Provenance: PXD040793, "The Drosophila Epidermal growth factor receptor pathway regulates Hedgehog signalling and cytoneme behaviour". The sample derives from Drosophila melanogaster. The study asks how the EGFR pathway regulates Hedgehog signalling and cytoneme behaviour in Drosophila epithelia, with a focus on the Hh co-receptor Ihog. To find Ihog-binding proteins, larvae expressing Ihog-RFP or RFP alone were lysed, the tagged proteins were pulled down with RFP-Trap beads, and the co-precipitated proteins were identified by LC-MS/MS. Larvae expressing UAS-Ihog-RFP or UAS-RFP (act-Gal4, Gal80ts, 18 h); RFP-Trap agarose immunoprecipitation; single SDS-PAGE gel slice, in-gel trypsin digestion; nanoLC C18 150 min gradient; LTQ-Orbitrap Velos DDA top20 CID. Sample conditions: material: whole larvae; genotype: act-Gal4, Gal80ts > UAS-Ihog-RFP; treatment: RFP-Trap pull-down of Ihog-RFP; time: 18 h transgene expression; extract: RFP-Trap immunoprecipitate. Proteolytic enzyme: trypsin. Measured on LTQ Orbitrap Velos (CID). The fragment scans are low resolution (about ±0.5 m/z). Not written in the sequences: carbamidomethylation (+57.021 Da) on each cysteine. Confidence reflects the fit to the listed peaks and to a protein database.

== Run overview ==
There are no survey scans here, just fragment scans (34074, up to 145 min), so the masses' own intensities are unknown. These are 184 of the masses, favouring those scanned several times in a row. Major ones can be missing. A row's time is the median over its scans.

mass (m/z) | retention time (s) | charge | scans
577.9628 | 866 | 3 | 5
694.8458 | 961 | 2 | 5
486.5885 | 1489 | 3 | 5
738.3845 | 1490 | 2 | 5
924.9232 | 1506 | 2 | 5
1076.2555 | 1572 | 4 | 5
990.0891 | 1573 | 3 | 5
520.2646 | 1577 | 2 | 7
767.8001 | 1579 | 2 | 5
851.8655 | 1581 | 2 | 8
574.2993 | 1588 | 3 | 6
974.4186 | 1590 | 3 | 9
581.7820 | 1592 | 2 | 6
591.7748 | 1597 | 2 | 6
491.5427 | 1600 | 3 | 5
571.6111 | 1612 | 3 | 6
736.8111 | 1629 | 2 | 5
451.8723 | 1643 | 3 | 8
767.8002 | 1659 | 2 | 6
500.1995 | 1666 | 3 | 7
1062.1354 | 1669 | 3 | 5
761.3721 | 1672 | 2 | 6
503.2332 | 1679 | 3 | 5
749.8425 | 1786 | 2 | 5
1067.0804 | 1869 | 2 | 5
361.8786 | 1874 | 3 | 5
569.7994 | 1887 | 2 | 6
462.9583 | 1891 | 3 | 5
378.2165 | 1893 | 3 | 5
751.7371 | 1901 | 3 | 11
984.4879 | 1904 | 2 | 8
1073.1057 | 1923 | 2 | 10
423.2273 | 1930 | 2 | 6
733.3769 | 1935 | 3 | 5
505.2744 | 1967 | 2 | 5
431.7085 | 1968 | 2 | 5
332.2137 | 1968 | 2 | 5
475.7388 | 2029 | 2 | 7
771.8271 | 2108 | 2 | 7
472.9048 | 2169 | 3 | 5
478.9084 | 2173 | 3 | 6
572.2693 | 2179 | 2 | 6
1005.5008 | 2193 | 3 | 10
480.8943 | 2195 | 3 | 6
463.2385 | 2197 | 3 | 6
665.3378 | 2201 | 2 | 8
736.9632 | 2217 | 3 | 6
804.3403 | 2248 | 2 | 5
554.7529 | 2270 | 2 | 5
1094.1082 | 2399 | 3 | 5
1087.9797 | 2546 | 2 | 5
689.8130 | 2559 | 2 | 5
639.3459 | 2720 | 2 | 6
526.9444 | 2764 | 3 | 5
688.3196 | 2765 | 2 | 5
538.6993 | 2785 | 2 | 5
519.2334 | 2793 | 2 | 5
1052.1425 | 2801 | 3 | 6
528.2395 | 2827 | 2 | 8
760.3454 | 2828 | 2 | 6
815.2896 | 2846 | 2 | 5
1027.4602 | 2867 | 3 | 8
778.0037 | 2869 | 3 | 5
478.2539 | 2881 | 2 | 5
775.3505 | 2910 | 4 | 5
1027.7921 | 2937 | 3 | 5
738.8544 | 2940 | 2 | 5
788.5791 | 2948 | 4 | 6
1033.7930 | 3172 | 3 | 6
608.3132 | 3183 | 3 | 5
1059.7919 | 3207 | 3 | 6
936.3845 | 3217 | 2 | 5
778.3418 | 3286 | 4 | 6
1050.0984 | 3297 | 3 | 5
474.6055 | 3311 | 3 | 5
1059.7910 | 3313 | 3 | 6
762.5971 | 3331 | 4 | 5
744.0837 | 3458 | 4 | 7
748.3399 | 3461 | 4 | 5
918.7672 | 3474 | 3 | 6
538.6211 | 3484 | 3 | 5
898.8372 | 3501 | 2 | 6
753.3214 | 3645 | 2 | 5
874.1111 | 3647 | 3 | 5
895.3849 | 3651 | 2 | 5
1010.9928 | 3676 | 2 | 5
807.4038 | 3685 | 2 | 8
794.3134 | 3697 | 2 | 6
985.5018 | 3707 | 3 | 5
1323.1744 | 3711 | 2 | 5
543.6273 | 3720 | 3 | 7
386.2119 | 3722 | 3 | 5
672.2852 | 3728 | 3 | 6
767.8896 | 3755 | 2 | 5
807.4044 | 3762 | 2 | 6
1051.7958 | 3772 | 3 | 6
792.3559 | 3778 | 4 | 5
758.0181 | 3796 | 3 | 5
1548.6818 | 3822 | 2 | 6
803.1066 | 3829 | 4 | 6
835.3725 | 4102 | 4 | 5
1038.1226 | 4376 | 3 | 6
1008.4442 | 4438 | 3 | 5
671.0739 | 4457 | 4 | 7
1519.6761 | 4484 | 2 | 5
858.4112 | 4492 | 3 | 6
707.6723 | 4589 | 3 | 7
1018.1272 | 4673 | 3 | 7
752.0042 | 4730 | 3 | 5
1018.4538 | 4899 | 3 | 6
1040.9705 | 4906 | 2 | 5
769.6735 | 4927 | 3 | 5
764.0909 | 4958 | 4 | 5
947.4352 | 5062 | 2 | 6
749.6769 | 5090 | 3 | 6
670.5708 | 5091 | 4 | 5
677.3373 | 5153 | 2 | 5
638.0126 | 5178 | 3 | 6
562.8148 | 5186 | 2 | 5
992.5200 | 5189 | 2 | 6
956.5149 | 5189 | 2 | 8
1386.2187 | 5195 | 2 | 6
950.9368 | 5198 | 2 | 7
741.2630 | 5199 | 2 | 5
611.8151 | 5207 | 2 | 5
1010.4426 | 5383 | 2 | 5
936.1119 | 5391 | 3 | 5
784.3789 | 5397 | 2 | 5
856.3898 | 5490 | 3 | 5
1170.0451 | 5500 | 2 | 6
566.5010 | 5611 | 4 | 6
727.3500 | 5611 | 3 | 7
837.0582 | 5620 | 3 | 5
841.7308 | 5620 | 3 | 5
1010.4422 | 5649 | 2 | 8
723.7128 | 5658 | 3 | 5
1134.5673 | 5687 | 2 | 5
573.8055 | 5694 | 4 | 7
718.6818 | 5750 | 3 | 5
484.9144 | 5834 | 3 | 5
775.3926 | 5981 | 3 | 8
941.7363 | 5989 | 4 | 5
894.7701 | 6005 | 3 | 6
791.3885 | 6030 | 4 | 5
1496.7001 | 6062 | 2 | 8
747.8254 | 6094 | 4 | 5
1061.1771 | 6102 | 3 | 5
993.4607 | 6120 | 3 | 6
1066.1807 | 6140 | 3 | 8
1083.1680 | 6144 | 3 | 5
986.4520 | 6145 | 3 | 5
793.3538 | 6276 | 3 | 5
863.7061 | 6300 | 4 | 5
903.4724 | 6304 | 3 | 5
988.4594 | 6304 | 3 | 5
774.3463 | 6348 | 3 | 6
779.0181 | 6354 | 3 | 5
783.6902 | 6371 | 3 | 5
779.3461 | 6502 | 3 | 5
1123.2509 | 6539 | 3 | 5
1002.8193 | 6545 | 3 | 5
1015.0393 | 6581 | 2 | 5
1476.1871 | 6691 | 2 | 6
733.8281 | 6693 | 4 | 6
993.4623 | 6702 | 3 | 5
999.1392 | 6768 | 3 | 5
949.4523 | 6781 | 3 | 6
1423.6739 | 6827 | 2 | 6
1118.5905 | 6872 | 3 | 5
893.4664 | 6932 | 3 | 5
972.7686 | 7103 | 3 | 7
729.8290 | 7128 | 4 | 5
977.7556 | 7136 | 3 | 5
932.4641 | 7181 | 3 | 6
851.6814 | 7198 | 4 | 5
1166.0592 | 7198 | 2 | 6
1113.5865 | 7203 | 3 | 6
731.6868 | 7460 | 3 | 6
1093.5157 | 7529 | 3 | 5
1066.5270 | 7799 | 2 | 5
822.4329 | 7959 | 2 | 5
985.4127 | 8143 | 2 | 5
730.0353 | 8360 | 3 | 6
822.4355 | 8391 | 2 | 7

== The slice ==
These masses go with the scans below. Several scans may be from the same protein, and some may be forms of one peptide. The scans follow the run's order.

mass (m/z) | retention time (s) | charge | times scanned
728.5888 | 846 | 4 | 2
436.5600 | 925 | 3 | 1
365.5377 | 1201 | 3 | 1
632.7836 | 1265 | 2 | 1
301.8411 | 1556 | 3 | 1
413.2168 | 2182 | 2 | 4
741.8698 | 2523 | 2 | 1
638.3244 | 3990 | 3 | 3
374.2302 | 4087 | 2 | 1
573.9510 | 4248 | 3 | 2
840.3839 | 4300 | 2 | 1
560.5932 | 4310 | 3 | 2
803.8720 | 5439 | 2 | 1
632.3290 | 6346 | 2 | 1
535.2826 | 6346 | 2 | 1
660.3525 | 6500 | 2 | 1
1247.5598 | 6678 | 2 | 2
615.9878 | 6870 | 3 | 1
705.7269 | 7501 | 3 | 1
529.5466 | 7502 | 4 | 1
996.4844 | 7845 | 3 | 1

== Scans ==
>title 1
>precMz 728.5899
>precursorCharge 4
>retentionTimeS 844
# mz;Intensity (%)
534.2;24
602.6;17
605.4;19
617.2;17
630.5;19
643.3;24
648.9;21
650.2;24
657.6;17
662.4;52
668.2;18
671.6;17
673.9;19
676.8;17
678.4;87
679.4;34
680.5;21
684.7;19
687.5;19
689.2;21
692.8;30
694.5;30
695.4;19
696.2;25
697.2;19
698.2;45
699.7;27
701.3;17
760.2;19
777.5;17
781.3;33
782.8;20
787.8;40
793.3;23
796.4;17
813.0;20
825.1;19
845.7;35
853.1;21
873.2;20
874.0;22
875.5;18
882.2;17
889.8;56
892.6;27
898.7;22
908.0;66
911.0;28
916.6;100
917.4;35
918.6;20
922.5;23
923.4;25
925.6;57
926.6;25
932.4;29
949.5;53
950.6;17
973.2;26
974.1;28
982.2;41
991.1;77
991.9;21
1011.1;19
Best candidate: no confident match

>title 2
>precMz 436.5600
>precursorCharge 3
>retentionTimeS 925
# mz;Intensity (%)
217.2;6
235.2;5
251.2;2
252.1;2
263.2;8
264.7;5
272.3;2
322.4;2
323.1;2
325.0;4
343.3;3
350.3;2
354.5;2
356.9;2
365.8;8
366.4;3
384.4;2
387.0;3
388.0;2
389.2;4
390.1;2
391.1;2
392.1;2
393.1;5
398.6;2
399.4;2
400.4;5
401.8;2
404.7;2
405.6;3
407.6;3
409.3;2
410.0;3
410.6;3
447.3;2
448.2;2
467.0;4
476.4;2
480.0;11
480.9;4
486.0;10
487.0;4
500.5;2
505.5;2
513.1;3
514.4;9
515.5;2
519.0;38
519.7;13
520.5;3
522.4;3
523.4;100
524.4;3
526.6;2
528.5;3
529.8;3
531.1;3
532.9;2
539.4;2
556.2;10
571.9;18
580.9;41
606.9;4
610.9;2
Best candidate: FDSIDSDKKPR
Confidence: 0.99
Marked peaks:
263.2  b(2)
365.8  y(6)^2
480.0  y(8)^2
514.4  y(9)-H2O^2
519.0  b(9)^2
523.4  y(9)^2
528.5  y(4)
571.9  y(10)-H2O^2
580.9  y(10)^2

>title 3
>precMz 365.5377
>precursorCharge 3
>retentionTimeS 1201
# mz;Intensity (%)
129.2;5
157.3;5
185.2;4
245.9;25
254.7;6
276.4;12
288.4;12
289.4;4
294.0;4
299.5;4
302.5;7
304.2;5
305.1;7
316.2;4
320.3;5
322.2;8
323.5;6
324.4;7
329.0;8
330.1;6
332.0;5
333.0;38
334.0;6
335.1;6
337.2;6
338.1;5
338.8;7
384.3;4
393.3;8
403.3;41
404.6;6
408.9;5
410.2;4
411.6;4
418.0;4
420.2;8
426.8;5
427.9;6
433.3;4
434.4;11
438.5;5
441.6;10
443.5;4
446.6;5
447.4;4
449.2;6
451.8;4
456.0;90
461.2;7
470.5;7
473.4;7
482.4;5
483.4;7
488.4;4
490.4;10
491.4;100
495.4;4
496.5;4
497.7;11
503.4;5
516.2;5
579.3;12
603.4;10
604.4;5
Best candidate: LAAHDALGGAAK
Confidence: 0.99
Marked peaks:
185.2  b(2)
393.3  b(4)
403.3  y(5)
456.0  y(10)^2
490.4  b(5)-H2O
491.4  y(11)^2
579.3  b(6)

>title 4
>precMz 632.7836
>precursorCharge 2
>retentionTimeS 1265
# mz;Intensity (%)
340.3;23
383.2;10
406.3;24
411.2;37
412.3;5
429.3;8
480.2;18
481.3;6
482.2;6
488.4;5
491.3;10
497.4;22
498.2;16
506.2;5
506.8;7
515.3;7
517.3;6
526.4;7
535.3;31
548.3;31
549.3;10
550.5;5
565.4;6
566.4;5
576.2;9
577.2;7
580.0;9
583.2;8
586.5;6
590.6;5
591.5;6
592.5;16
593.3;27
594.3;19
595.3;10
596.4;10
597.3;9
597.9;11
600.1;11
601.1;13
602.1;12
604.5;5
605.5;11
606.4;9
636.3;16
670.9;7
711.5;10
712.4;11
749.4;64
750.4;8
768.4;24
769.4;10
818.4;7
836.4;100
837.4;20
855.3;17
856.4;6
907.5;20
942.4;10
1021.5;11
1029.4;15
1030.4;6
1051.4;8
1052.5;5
Best candidate: ENNASITECAR
Confidence: 0.99
Marked peaks:
406.3  y(3)
411.2  b(4)-H2O
429.3  b(4)
517.3  y(4)-H2O
535.3  y(4)
636.3  y(5)
712.4  b(7)-H2O
749.4  y(6)
750.4  y(6) 13C
818.4  y(7)-H2O
836.4  y(7)
837.4  y(7) 13C
907.5  y(8)
1021.5  y(9)

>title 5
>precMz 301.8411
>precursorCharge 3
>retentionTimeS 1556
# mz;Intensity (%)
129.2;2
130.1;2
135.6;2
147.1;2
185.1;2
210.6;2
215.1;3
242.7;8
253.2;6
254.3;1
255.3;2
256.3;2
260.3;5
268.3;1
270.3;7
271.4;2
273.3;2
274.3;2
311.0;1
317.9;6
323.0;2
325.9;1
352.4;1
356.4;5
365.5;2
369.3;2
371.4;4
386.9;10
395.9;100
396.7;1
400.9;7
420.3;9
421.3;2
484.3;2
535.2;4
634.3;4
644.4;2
Best candidate: IRVDCLK
Confidence: 0.99
Marked peaks:
129.2  y(1)-H2O
210.6  y(3)^2
242.7  b(4)^2
253.2  b(2)-NH3
260.3  y(2)
270.3  b(2)
317.9  y(5)^2
386.9  y(6)-H2O^2
395.9  y(6)^2
420.3  y(3)
421.3  y(3) 13C
535.2  y(4)
634.3  y(5)

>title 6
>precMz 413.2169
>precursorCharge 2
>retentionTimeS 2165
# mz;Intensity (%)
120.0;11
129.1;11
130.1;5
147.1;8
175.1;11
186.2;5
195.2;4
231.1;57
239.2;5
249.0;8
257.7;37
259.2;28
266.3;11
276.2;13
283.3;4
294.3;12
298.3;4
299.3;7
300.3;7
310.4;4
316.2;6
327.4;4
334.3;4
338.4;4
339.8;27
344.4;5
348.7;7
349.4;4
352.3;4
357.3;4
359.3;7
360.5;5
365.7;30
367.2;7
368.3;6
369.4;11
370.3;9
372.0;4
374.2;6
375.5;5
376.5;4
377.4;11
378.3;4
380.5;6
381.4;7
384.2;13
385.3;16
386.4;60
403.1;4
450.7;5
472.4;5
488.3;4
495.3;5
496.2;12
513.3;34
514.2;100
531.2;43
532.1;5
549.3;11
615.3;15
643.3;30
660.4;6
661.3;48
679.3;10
Best candidate: no confident match

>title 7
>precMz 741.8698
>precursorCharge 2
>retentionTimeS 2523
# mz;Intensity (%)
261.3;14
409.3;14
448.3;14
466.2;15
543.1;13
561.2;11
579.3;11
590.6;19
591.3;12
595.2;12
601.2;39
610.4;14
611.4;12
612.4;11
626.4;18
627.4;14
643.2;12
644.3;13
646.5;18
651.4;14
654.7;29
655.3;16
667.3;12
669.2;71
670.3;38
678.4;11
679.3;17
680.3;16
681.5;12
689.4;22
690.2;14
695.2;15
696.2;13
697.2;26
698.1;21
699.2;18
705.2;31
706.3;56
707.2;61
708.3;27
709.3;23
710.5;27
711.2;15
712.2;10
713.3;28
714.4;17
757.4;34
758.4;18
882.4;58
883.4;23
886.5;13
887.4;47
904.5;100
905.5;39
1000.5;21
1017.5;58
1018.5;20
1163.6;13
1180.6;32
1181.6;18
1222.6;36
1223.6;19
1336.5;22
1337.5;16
Best candidate: SSGAYIFRPNENK
Confidence: 0.99
Marked peaks:
261.3  y(2)
466.2  b(5)
561.2  b(6)-H2O
579.3  b(6)
601.2  y(5)
626.4  y(10)^2
757.4  y(6)
758.4  y(6) 13C
882.4  b(8)
883.4  b(8) 13C
887.4  y(7)-NH3
904.5  y(7)
905.5  y(7) 13C
1000.5  y(8)-NH3
1017.5  y(8)
1018.5  y(8) 13C
1163.6  y(9)-NH3
1180.6  y(9)
1181.6  y(9) 13C
1222.6  b(11)
1223.6  b(11) 13C
1336.5  b(12)
1337.5  b(12) 13C

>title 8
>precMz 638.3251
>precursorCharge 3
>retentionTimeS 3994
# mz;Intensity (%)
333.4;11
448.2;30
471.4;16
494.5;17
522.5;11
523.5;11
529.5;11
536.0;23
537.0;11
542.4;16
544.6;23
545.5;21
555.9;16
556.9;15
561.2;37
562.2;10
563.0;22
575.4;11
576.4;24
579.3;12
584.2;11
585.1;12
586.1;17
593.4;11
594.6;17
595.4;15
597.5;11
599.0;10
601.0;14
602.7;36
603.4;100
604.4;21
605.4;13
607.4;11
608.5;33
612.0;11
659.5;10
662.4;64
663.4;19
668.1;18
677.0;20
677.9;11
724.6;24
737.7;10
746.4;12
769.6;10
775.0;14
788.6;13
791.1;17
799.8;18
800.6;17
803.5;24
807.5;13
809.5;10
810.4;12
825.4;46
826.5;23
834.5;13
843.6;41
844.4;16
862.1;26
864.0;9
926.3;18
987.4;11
Best candidate: LNHKPFSYTYTIDSAR
Confidence: 0.99
Marked peaks:
448.2  y(4)
494.5  b(8)^2
561.2  y(5)
562.2  y(5) 13C
662.4  y(6) or y(11)^2
677.0  b(11)^2
775.0  y(13)^2
791.1  b(13)^2
825.4  y(7)
826.5  y(7) 13C
834.5  b(14)^2 or y(14)-H2O^2
843.6  y(14)^2
987.4  b(8)

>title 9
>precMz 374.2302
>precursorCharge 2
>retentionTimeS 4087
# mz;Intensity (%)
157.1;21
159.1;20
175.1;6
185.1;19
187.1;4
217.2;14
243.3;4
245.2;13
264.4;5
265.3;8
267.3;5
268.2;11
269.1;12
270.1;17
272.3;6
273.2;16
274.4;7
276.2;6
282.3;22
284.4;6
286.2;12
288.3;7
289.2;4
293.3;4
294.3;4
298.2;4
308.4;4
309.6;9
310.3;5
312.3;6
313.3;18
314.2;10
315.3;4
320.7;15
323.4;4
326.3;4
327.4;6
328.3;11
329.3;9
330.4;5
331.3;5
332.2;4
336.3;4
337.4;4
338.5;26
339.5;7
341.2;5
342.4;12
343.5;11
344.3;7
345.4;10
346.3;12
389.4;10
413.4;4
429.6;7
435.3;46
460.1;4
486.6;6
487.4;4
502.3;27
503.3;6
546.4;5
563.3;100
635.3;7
Best candidate: ALFAVAR
Confidence: 0.85
Marked peaks:
157.1  a(2) or y(1)-H2O
175.1  y(1)
185.1  b(2)
282.3  y(5)^2
328.3  y(3)-NH3
345.4  y(3)
502.3  b(5)
503.3  b(5) 13C
563.3  y(5)

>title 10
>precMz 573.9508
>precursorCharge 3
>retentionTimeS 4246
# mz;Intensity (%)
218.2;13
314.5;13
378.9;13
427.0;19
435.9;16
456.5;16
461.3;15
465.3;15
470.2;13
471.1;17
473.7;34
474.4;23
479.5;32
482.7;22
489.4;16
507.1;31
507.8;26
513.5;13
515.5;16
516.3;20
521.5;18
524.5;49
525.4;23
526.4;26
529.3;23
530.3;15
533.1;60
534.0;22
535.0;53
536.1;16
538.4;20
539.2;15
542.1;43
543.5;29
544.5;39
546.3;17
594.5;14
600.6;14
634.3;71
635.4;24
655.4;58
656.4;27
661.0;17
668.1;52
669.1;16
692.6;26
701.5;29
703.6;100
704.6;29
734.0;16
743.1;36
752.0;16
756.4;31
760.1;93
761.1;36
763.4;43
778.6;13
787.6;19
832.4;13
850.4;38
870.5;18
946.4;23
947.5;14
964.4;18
Best candidate: YHGAILTNSETWEAK
Confidence: 0.99
Marked peaks:
218.2  y(2)
378.9  b(7)^2
435.9  b(8)^2
479.5  b(9)^2
482.7  y(8)^2
533.1  y(9)^2 or y(4)
535.0  b(10)-H2O^2
594.5  b(11)^2
634.3  y(5)
635.4  y(5) 13C
655.4  b(6)
656.4  b(6) 13C
752.0  b(13)^2
756.4  b(7)
763.4  y(6)
787.6  b(14)^2
850.4  y(7)
870.5  b(8)
964.4  y(8)

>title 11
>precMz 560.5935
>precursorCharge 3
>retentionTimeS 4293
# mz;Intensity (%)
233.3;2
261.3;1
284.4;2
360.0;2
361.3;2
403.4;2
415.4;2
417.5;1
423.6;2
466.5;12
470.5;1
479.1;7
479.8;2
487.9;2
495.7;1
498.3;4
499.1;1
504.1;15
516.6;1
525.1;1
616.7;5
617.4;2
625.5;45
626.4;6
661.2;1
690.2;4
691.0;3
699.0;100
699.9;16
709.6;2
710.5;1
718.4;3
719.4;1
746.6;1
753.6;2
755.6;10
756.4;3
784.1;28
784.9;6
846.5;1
Best candidate: LGIFCDQQGYHADR
Confidence: 0.99
Marked peaks:
403.4  a(4)
466.5  y(11)^3
487.9  y(8)^2
498.3  y(4)
499.1  y(4) 13C
504.1  y(12)^3
625.5  y(10)^2
699.0  y(11)^2
718.4  y(6)
719.4  y(6) 13C
755.6  y(12)^2
784.1  y(13)^2

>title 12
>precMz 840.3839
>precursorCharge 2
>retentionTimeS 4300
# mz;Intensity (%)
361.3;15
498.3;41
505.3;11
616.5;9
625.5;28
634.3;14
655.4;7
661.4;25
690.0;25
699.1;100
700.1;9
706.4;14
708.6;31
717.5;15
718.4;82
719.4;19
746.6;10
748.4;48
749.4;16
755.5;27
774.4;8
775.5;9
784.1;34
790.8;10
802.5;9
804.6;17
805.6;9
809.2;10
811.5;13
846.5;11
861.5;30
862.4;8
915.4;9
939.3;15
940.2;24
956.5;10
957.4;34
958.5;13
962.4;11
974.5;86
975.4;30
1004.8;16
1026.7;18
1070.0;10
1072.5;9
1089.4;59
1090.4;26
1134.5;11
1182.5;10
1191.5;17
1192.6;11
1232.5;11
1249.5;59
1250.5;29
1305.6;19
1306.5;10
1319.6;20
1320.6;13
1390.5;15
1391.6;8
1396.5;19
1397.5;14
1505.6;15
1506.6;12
Same neutral mass as scan 11, in a different charge state and at about the same time. Shared peaks include that scan's y(4), y(6), y(10)^2, y(11)^2, y(12)^2 and y(13)^2.
Best candidate: LGIFCDQQGYHADR
Confidence: 0.99
Marked peaks:
361.3  y(3)
498.3  y(4)
625.5  y(10)^2
661.4  y(5)
699.1  y(11)^2
706.4  b(6)
718.4  y(6)
719.4  y(6) 13C
755.5  y(12)^2
784.1  y(13)^2
846.5  y(7)
957.4  y(8)-NH3
958.5  y(8)-NH3 13C
962.4  b(8)
974.5  y(8)
975.4  y(8) 13C
1072.5  y(9)-NH3
1089.4  y(9)
1090.4  y(9) 13C
1182.5  b(10)
1232.5  y(10)-NH3
1249.5  y(10)
1250.5  y(10) 13C
1319.6  b(11)
1320.6  b(11) 13C
1390.5  b(12)
1391.6  b(12) 13C
1396.5  y(11)
1397.5  y(11) 13C
1505.6  b(13)
1506.6  b(13) 13C

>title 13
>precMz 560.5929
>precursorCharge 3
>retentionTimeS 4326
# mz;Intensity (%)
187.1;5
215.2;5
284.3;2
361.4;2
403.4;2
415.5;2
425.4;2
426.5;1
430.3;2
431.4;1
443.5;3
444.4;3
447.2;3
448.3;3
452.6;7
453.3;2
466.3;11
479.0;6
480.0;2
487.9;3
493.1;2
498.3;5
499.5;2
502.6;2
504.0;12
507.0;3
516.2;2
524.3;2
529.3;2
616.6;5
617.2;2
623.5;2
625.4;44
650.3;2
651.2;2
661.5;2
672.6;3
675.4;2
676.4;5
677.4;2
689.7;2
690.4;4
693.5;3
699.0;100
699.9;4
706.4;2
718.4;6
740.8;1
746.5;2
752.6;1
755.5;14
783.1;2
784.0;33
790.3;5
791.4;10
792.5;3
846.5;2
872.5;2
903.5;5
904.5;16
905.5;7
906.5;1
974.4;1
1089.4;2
Same precursor as scan 11. The peaks in common include that scan's y(6), y(8)^2, y(10)^2, y(11)^2, y(11)^3, y(12)^2, y(12)^3 and y(13)^2.
Best candidate: LGIFCDQQGYHADR
Confidence: 0.99
Marked peaks:
284.3  b(3)
466.3  y(11)^3
487.9  y(8)^2
498.3  y(4)
504.0  y(12)^3
625.4  y(10)^2
699.0  y(11)^2
718.4  y(6)
755.5  y(12)^2
784.0  y(13)^2

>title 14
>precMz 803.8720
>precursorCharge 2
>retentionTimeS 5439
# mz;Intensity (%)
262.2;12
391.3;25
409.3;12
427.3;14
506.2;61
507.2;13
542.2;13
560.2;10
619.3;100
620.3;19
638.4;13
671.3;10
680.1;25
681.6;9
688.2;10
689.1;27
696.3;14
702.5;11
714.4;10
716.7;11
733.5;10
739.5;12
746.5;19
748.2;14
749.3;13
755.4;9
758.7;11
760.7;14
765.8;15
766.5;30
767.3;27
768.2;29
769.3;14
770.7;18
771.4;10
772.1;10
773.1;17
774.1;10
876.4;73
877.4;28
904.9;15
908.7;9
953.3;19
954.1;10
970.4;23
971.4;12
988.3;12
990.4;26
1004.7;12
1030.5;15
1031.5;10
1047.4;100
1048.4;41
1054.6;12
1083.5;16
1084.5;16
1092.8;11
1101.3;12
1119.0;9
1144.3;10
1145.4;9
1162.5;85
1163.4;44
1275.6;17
Best candidate: ETTLDGNAWLDESR
Confidence: 0.99
Marked peaks:
262.2  y(2)
391.3  y(3)
506.2  y(4)
507.2  y(4) 13C
542.2  b(5)-H2O
560.2  b(5)
619.3  y(5)
620.3  y(5) 13C
638.4  y(11)^2
689.1  y(12)^2
714.4  b(7)-NH3
739.5  y(13)^2
876.4  y(7)
877.4  y(7) 13C
970.4  b(9)-H2O
988.3  b(9)
990.4  y(8)
1030.5  y(9)-NH3
1031.5  y(9)-NH3 13C
1047.4  y(9)
1048.4  y(9) 13C
1083.5  b(10)-H2O
1084.5  b(10)-NH3
1162.5  y(10)
1163.4  y(10) 13C
1275.6  y(11)

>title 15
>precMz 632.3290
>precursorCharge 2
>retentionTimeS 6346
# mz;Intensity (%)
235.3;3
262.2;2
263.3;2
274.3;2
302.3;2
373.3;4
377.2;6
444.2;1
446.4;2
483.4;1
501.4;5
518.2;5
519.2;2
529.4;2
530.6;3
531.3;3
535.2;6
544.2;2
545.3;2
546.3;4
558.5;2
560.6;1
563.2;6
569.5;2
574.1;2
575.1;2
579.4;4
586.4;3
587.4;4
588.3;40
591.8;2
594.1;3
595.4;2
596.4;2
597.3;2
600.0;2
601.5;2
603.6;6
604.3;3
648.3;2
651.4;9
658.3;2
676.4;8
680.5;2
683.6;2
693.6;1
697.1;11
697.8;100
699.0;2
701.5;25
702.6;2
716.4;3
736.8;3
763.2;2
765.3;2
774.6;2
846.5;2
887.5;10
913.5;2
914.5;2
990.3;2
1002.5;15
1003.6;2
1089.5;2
Best candidate: FNDWISQVVR
Confidence: 0.99
Marked peaks:
373.3  y(3)
377.2  b(3)
501.4  y(4)
535.2  a(4)
546.3  b(4)-NH3
563.2  b(4)
588.3  y(5)
648.3  a(5)
676.4  b(5)
683.6  y(6)-H2O
701.5  y(6)
702.6  y(6) 13C
887.5  y(7)
1002.5  y(8)
1003.6  y(8) 13C
1089.5  b(9)

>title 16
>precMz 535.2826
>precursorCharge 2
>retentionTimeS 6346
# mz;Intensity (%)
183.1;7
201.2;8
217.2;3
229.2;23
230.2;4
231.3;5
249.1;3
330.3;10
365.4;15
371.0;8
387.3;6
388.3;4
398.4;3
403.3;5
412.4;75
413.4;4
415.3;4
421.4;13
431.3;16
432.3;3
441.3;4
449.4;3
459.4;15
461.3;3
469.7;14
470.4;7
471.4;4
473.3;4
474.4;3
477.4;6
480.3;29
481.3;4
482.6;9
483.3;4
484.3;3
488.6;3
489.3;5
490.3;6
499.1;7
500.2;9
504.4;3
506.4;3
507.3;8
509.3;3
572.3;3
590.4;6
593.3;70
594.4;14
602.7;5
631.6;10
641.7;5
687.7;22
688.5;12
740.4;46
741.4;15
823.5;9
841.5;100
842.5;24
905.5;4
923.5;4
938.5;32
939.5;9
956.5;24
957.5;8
Best candidate: IDTFLDFAK
Confidence: 0.99
Marked peaks:
229.2  b(2)
330.3  b(3)
365.4  y(3)
412.4  y(7)-H2O^2
421.4  y(7)^2
469.7  y(8)-H2O^2
477.4  b(4)
480.3  y(4)
481.3  y(4) 13C
572.3  b(5)-H2O
590.4  b(5)
593.3  y(5)
594.4  y(5) 13C
740.4  y(6)
741.4  y(6) 13C
823.5  y(7)-H2O
841.5  y(7)
842.5  y(7) 13C
905.5  b(8)-H2O
923.5  b(8)
938.5  y(8)-H2O
956.5  y(8)
957.5  y(8) 13C

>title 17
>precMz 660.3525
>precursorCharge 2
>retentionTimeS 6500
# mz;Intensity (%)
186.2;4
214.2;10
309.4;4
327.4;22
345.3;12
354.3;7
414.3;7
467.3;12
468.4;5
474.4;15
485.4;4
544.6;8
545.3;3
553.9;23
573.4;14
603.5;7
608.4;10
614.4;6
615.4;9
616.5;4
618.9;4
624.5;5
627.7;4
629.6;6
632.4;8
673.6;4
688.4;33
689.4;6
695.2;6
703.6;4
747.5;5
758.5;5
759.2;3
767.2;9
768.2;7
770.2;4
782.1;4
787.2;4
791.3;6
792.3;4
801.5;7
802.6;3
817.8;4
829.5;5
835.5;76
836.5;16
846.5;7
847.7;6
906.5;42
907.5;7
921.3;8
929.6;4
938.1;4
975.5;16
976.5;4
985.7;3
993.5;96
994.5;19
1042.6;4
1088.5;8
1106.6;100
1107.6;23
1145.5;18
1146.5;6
Best candidate: NVLSAFDVEGIR
Confidence: 0.99
Marked peaks:
186.2  a(2)
214.2  b(2)
345.3  y(3)
414.3  b(4)
467.3  b(5)-H2O
474.4  y(4)
485.4  b(5)
553.9  y(10)^2
573.4  y(5)
603.5  y(11)^2
614.4  b(6)-H2O
615.4  b(6)-NH3
616.5  b(6)-NH3 13C
632.4  b(6)
688.4  y(6)
689.4  y(6) 13C
747.5  b(7)
829.5  b(8)-NH3
835.5  y(7)
836.5  y(7) 13C
846.5  b(8)
906.5  y(8)
907.5  y(8) 13C
975.5  b(9)
993.5  y(9)
994.5  y(9) 13C
1088.5  y(10)-H2O
1106.6  y(10)
1107.6  y(10) 13C
1145.5  b(11)
1146.5  b(11) 13C

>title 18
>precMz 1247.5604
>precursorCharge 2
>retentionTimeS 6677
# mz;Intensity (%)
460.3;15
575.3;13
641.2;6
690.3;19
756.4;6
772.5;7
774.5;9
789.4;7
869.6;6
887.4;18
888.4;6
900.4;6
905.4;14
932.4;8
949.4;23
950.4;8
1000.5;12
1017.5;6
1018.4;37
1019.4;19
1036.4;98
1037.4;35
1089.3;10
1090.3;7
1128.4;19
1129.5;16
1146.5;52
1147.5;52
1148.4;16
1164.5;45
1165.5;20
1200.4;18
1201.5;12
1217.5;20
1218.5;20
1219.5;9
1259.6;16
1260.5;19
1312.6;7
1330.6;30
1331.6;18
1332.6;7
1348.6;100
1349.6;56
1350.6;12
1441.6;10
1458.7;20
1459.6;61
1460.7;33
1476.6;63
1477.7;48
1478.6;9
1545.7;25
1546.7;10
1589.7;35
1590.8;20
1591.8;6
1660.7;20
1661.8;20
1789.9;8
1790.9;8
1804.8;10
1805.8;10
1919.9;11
Best candidate: MDLSEEEALQIAQSCVDDNAQK
Confidence: 0.99
Marked peaks:
460.3  y(4)
575.3  y(5)
690.3  y(6)
772.5  y(7)-NH3
789.4  y(7)
887.4  b(8)-H2O
888.4  b(8)-H2O 13C
905.4  b(8)
932.4  y(8)-NH3
949.4  y(8)
950.4  y(8) 13C
1000.5  b(9)-H2O
1018.4  b(9)
1036.4  y(9)
1037.4  y(9) 13C
1128.4  b(10)-H2O
1146.5  b(10)
1147.5  y(10)-NH3
1148.4  y(10)-NH3 13C
1164.5  y(10)
1165.5  y(10) 13C
1217.5  y(11)-H2O
1218.5  y(11)-NH3
1219.5  y(11)-NH3 13C
1259.6  b(11)
1312.6  b(12)-H2O
1330.6  b(12)
1348.6  y(12)
1349.6  y(12) 13C
1441.6  b(13)-NH3
1458.7  b(13)
1459.6  y(13)-NH3
1460.7  y(13)-NH3 13C
1476.6  y(13)
1477.7  y(13) 13C
1545.7  b(14)
1546.7  b(14) 13C
1589.7  y(14)
1590.8  y(14) 13C
1660.7  y(15)
1661.8  y(15) 13C
1789.9  y(16)
1790.9  y(16) 13C
1804.8  b(16)
1805.8  b(16) 13C
1919.9  b(17)

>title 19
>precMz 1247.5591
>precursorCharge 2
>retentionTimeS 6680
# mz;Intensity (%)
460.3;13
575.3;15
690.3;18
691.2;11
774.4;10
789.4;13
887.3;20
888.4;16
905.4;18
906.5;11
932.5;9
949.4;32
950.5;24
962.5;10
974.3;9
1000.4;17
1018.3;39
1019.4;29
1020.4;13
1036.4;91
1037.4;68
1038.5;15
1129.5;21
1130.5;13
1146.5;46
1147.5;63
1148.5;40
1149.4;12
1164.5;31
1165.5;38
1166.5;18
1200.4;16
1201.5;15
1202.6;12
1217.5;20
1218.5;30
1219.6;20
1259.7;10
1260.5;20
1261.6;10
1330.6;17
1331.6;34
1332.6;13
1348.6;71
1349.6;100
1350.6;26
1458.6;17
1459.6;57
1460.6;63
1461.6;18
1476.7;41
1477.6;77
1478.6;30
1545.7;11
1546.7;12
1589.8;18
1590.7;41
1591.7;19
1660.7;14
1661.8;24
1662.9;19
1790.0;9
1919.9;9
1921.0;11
The same precursor as scan 18 and at about the same time. The peaks in common include that scan's y(7), y(8), y(9), y(10), y(12), y(13), y(14) and y(15).
Best candidate: MDLSEEEALQIAQSCVDDNAQK
Confidence: 0.99
Marked peaks:
460.3  y(4)
575.3  y(5)
690.3  y(6)
789.4  y(7)
887.3  b(8)-H2O
905.4  b(8)
906.5  b(8) 13C
949.4  y(8)
950.5  y(8) 13C
1000.4  b(9)-H2O
1018.3  b(9)
1036.4  y(9)
1037.4  y(9) 13C
1129.5  b(10)-NH3
1130.5  b(10)-NH3 13C
1146.5  b(10)
1147.5  y(10)-NH3
1148.5  y(10)-NH3 13C
1164.5  y(10)
1217.5  y(11)-H2O
1218.5  y(11)-NH3
1219.6  y(11)-NH3 13C
1330.6  b(12)
1348.6  y(12)
1458.6  b(13) or y(13)-H2O
1459.6  y(13)-NH3
1460.6  y(13)-NH3 13C
1476.7  y(13)
1545.7  b(14)
1546.7  b(14) 13C
1589.8  y(14)
1660.7  y(15)
1919.9  b(17)
1921.0  b(17) 13C

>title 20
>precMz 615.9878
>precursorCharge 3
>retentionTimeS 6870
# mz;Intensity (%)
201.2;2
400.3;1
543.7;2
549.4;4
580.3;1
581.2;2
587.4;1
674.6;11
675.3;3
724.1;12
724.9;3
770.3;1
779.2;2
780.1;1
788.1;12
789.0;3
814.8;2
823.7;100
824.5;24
Best candidate: SIAQVYFQFMHHLPK
Confidence: 0.90
Marked peaks:
201.2  b(2)
549.4  y(13)^3
674.6  y(10)^2
724.1  y(11)^2
788.1  y(12)^2
823.7  y(13)^2

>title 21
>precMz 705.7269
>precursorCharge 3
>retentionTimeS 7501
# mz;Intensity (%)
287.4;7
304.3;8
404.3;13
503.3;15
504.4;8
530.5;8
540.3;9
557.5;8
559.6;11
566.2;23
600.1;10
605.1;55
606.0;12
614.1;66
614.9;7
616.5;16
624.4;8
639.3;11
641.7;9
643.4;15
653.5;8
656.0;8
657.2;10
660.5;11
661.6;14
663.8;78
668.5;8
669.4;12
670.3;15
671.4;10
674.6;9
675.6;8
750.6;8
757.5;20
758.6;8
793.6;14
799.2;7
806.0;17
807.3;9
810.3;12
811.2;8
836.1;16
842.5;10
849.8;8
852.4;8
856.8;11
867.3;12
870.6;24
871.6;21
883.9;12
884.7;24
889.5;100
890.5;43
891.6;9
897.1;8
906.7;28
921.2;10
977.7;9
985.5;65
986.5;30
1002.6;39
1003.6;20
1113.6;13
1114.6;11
Best candidate: FRPEINLDKLWSLVGAEK
Confidence: 0.99
Marked peaks:
304.3  b(2)
404.3  y(4)
503.3  y(5)
530.5  b(4)
566.2  y(10)^2
605.1  y(16)^3 or b(10)-H2O^2
614.1  b(10)^2
616.5  y(6)
643.4  b(5)
750.6  b(12)^2
757.5  b(6)
758.6  b(6) 13C
793.6  y(14)^2
807.3  b(13)^2
842.5  a(7)
856.8  b(14)^2
870.6  b(7)
889.5  y(8)
890.5  y(8) 13C
906.7  y(16)^2
985.5  b(17)^2 or b(8)
1002.6  y(9)
1003.6  y(9) 13C
1113.6  b(9)
1114.6  b(9) 13C

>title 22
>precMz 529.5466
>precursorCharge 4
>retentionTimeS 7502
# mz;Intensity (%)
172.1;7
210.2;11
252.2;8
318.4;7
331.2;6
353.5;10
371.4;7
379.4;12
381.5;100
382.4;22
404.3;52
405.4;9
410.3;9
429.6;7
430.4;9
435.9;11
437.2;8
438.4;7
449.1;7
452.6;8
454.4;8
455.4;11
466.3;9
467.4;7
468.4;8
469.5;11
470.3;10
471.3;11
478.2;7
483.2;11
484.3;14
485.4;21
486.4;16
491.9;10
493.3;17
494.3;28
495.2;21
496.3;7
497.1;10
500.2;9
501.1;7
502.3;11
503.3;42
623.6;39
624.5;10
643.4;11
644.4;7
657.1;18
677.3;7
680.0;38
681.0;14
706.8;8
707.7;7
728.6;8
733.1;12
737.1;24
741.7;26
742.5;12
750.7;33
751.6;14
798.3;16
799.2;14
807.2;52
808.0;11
The same neutral mass as scan 21, at another charge and at about the same time. The peaks in common include that scan's b(5), b(12)^2, b(13)^2, y(4) and y(5).
Best candidate: FRPEINLDKLWSLVGAEK
Confidence: 0.99
Marked peaks:
252.2  y(5)^2
379.4  b(6)^2
404.3  y(4)
405.4  y(4) 13C
435.9  b(7)^2
502.3  y(9)^2 or a(4)
503.3  y(5)
623.6  y(11)^2
643.4  b(5)
680.0  y(12)^2
706.8  b(11)^2
737.1  y(13)^2
750.7  b(12)^2
807.2  b(13)^2

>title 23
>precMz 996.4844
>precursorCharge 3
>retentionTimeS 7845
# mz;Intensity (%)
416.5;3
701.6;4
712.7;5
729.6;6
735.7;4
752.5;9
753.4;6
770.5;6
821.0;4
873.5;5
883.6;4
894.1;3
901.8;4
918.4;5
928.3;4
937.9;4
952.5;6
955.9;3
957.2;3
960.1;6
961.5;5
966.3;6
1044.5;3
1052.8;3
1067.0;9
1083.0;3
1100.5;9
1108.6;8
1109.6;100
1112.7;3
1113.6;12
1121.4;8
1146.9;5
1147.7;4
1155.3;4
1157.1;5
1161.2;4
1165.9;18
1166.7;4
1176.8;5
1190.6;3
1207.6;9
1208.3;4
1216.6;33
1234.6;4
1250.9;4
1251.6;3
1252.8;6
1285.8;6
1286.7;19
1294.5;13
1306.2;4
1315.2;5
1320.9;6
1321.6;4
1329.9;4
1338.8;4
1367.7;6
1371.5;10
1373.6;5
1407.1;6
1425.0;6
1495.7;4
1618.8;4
Best candidate: DNVAGVTLPVFESYQDGSDTYELAGLAR
Confidence: 0.99
Marked peaks:
416.5  y(4)
729.6  y(7)
752.5  b(8)-H2O
770.5  b(8)
873.5  y(16)^2
1100.5  y(20)-H2O^2
1108.6  y(10)
1109.6  y(20)^2
1113.6  b(11)
1165.9  y(21)^2
1207.6  y(22)-H2O^2
1216.6  y(22)^2
1252.8  y(12)
1286.7  b(24)^2
1294.5  y(24)^2
1315.2  b(25)^2
1329.9  b(13)
1367.7  y(13)
1371.5  b(26)^2 or y(26)-NH3^2
1495.7  y(14)

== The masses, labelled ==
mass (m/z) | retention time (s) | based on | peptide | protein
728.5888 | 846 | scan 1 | not assigned | -
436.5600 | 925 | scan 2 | FDSIDSDKKPR | PMCA
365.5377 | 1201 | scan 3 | LAAHDALGGAAK | shot
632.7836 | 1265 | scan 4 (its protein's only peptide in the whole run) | ENNASITECAR | Nup358 (rests on one peptide)
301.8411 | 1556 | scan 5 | IRVDCLK | Obp99c
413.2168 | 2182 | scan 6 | not assigned | -
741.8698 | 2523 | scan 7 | SSGAYIFRPNENK | LManII
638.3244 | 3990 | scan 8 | LNHKPFSYTYTIDSAR | Lsp1alpha
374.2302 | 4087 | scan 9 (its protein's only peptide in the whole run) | ALFAVAR | spas (rests on one peptide)
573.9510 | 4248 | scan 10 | YHGAILTNSETWEAK | grsm
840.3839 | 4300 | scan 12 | LGIFCDQQGYHADR | Obp99c
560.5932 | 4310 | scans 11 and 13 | LGIFCDQQGYHADR | Obp99c
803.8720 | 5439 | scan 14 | ETTLDGNAWLDESR | LManII
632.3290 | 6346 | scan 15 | FNDWISQVVR | LManII
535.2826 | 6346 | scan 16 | IDTFLDFAK | LManII
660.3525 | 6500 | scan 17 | NVLSAFDVEGIR | LManII
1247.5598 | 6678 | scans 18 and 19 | MDLSEEEALQIAQSCVDDNAQK | Obp99c
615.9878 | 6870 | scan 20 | SIAQVYFQFMHHLPK | Lsp1alpha
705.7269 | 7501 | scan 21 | FRPEINLDKLWSLVGAEK | RpL27A
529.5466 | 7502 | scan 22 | FRPEINLDKLWSLVGAEK | RpL27A
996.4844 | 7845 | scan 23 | DNVAGVTLPVFESYQDGSDTYELAGLAR | Vha36-1

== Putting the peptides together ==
- Scans 5, 11, 12, 13, 18 and 19: 3 peptides of Odorant-binding protein 99c (Obp99c, A9QK28). These scans cover residues 31-37, 71-84 and 91-112 of its 151 residues.
- Scans 7, 14, 15, 16 and 17: 5 peptides of Alpha-mannosidase (LManII, Q9VKV1). These scans cover residues 276-284, 652-664, 689-698 and 943-968 of its 1080 residues.
- Scans 8 and 20: 2 peptides of Larval serum protein 1 alpha chain (Lsp1alpha, P11995). These scans cover residues 518-532 and 592-607 of its 816 residues.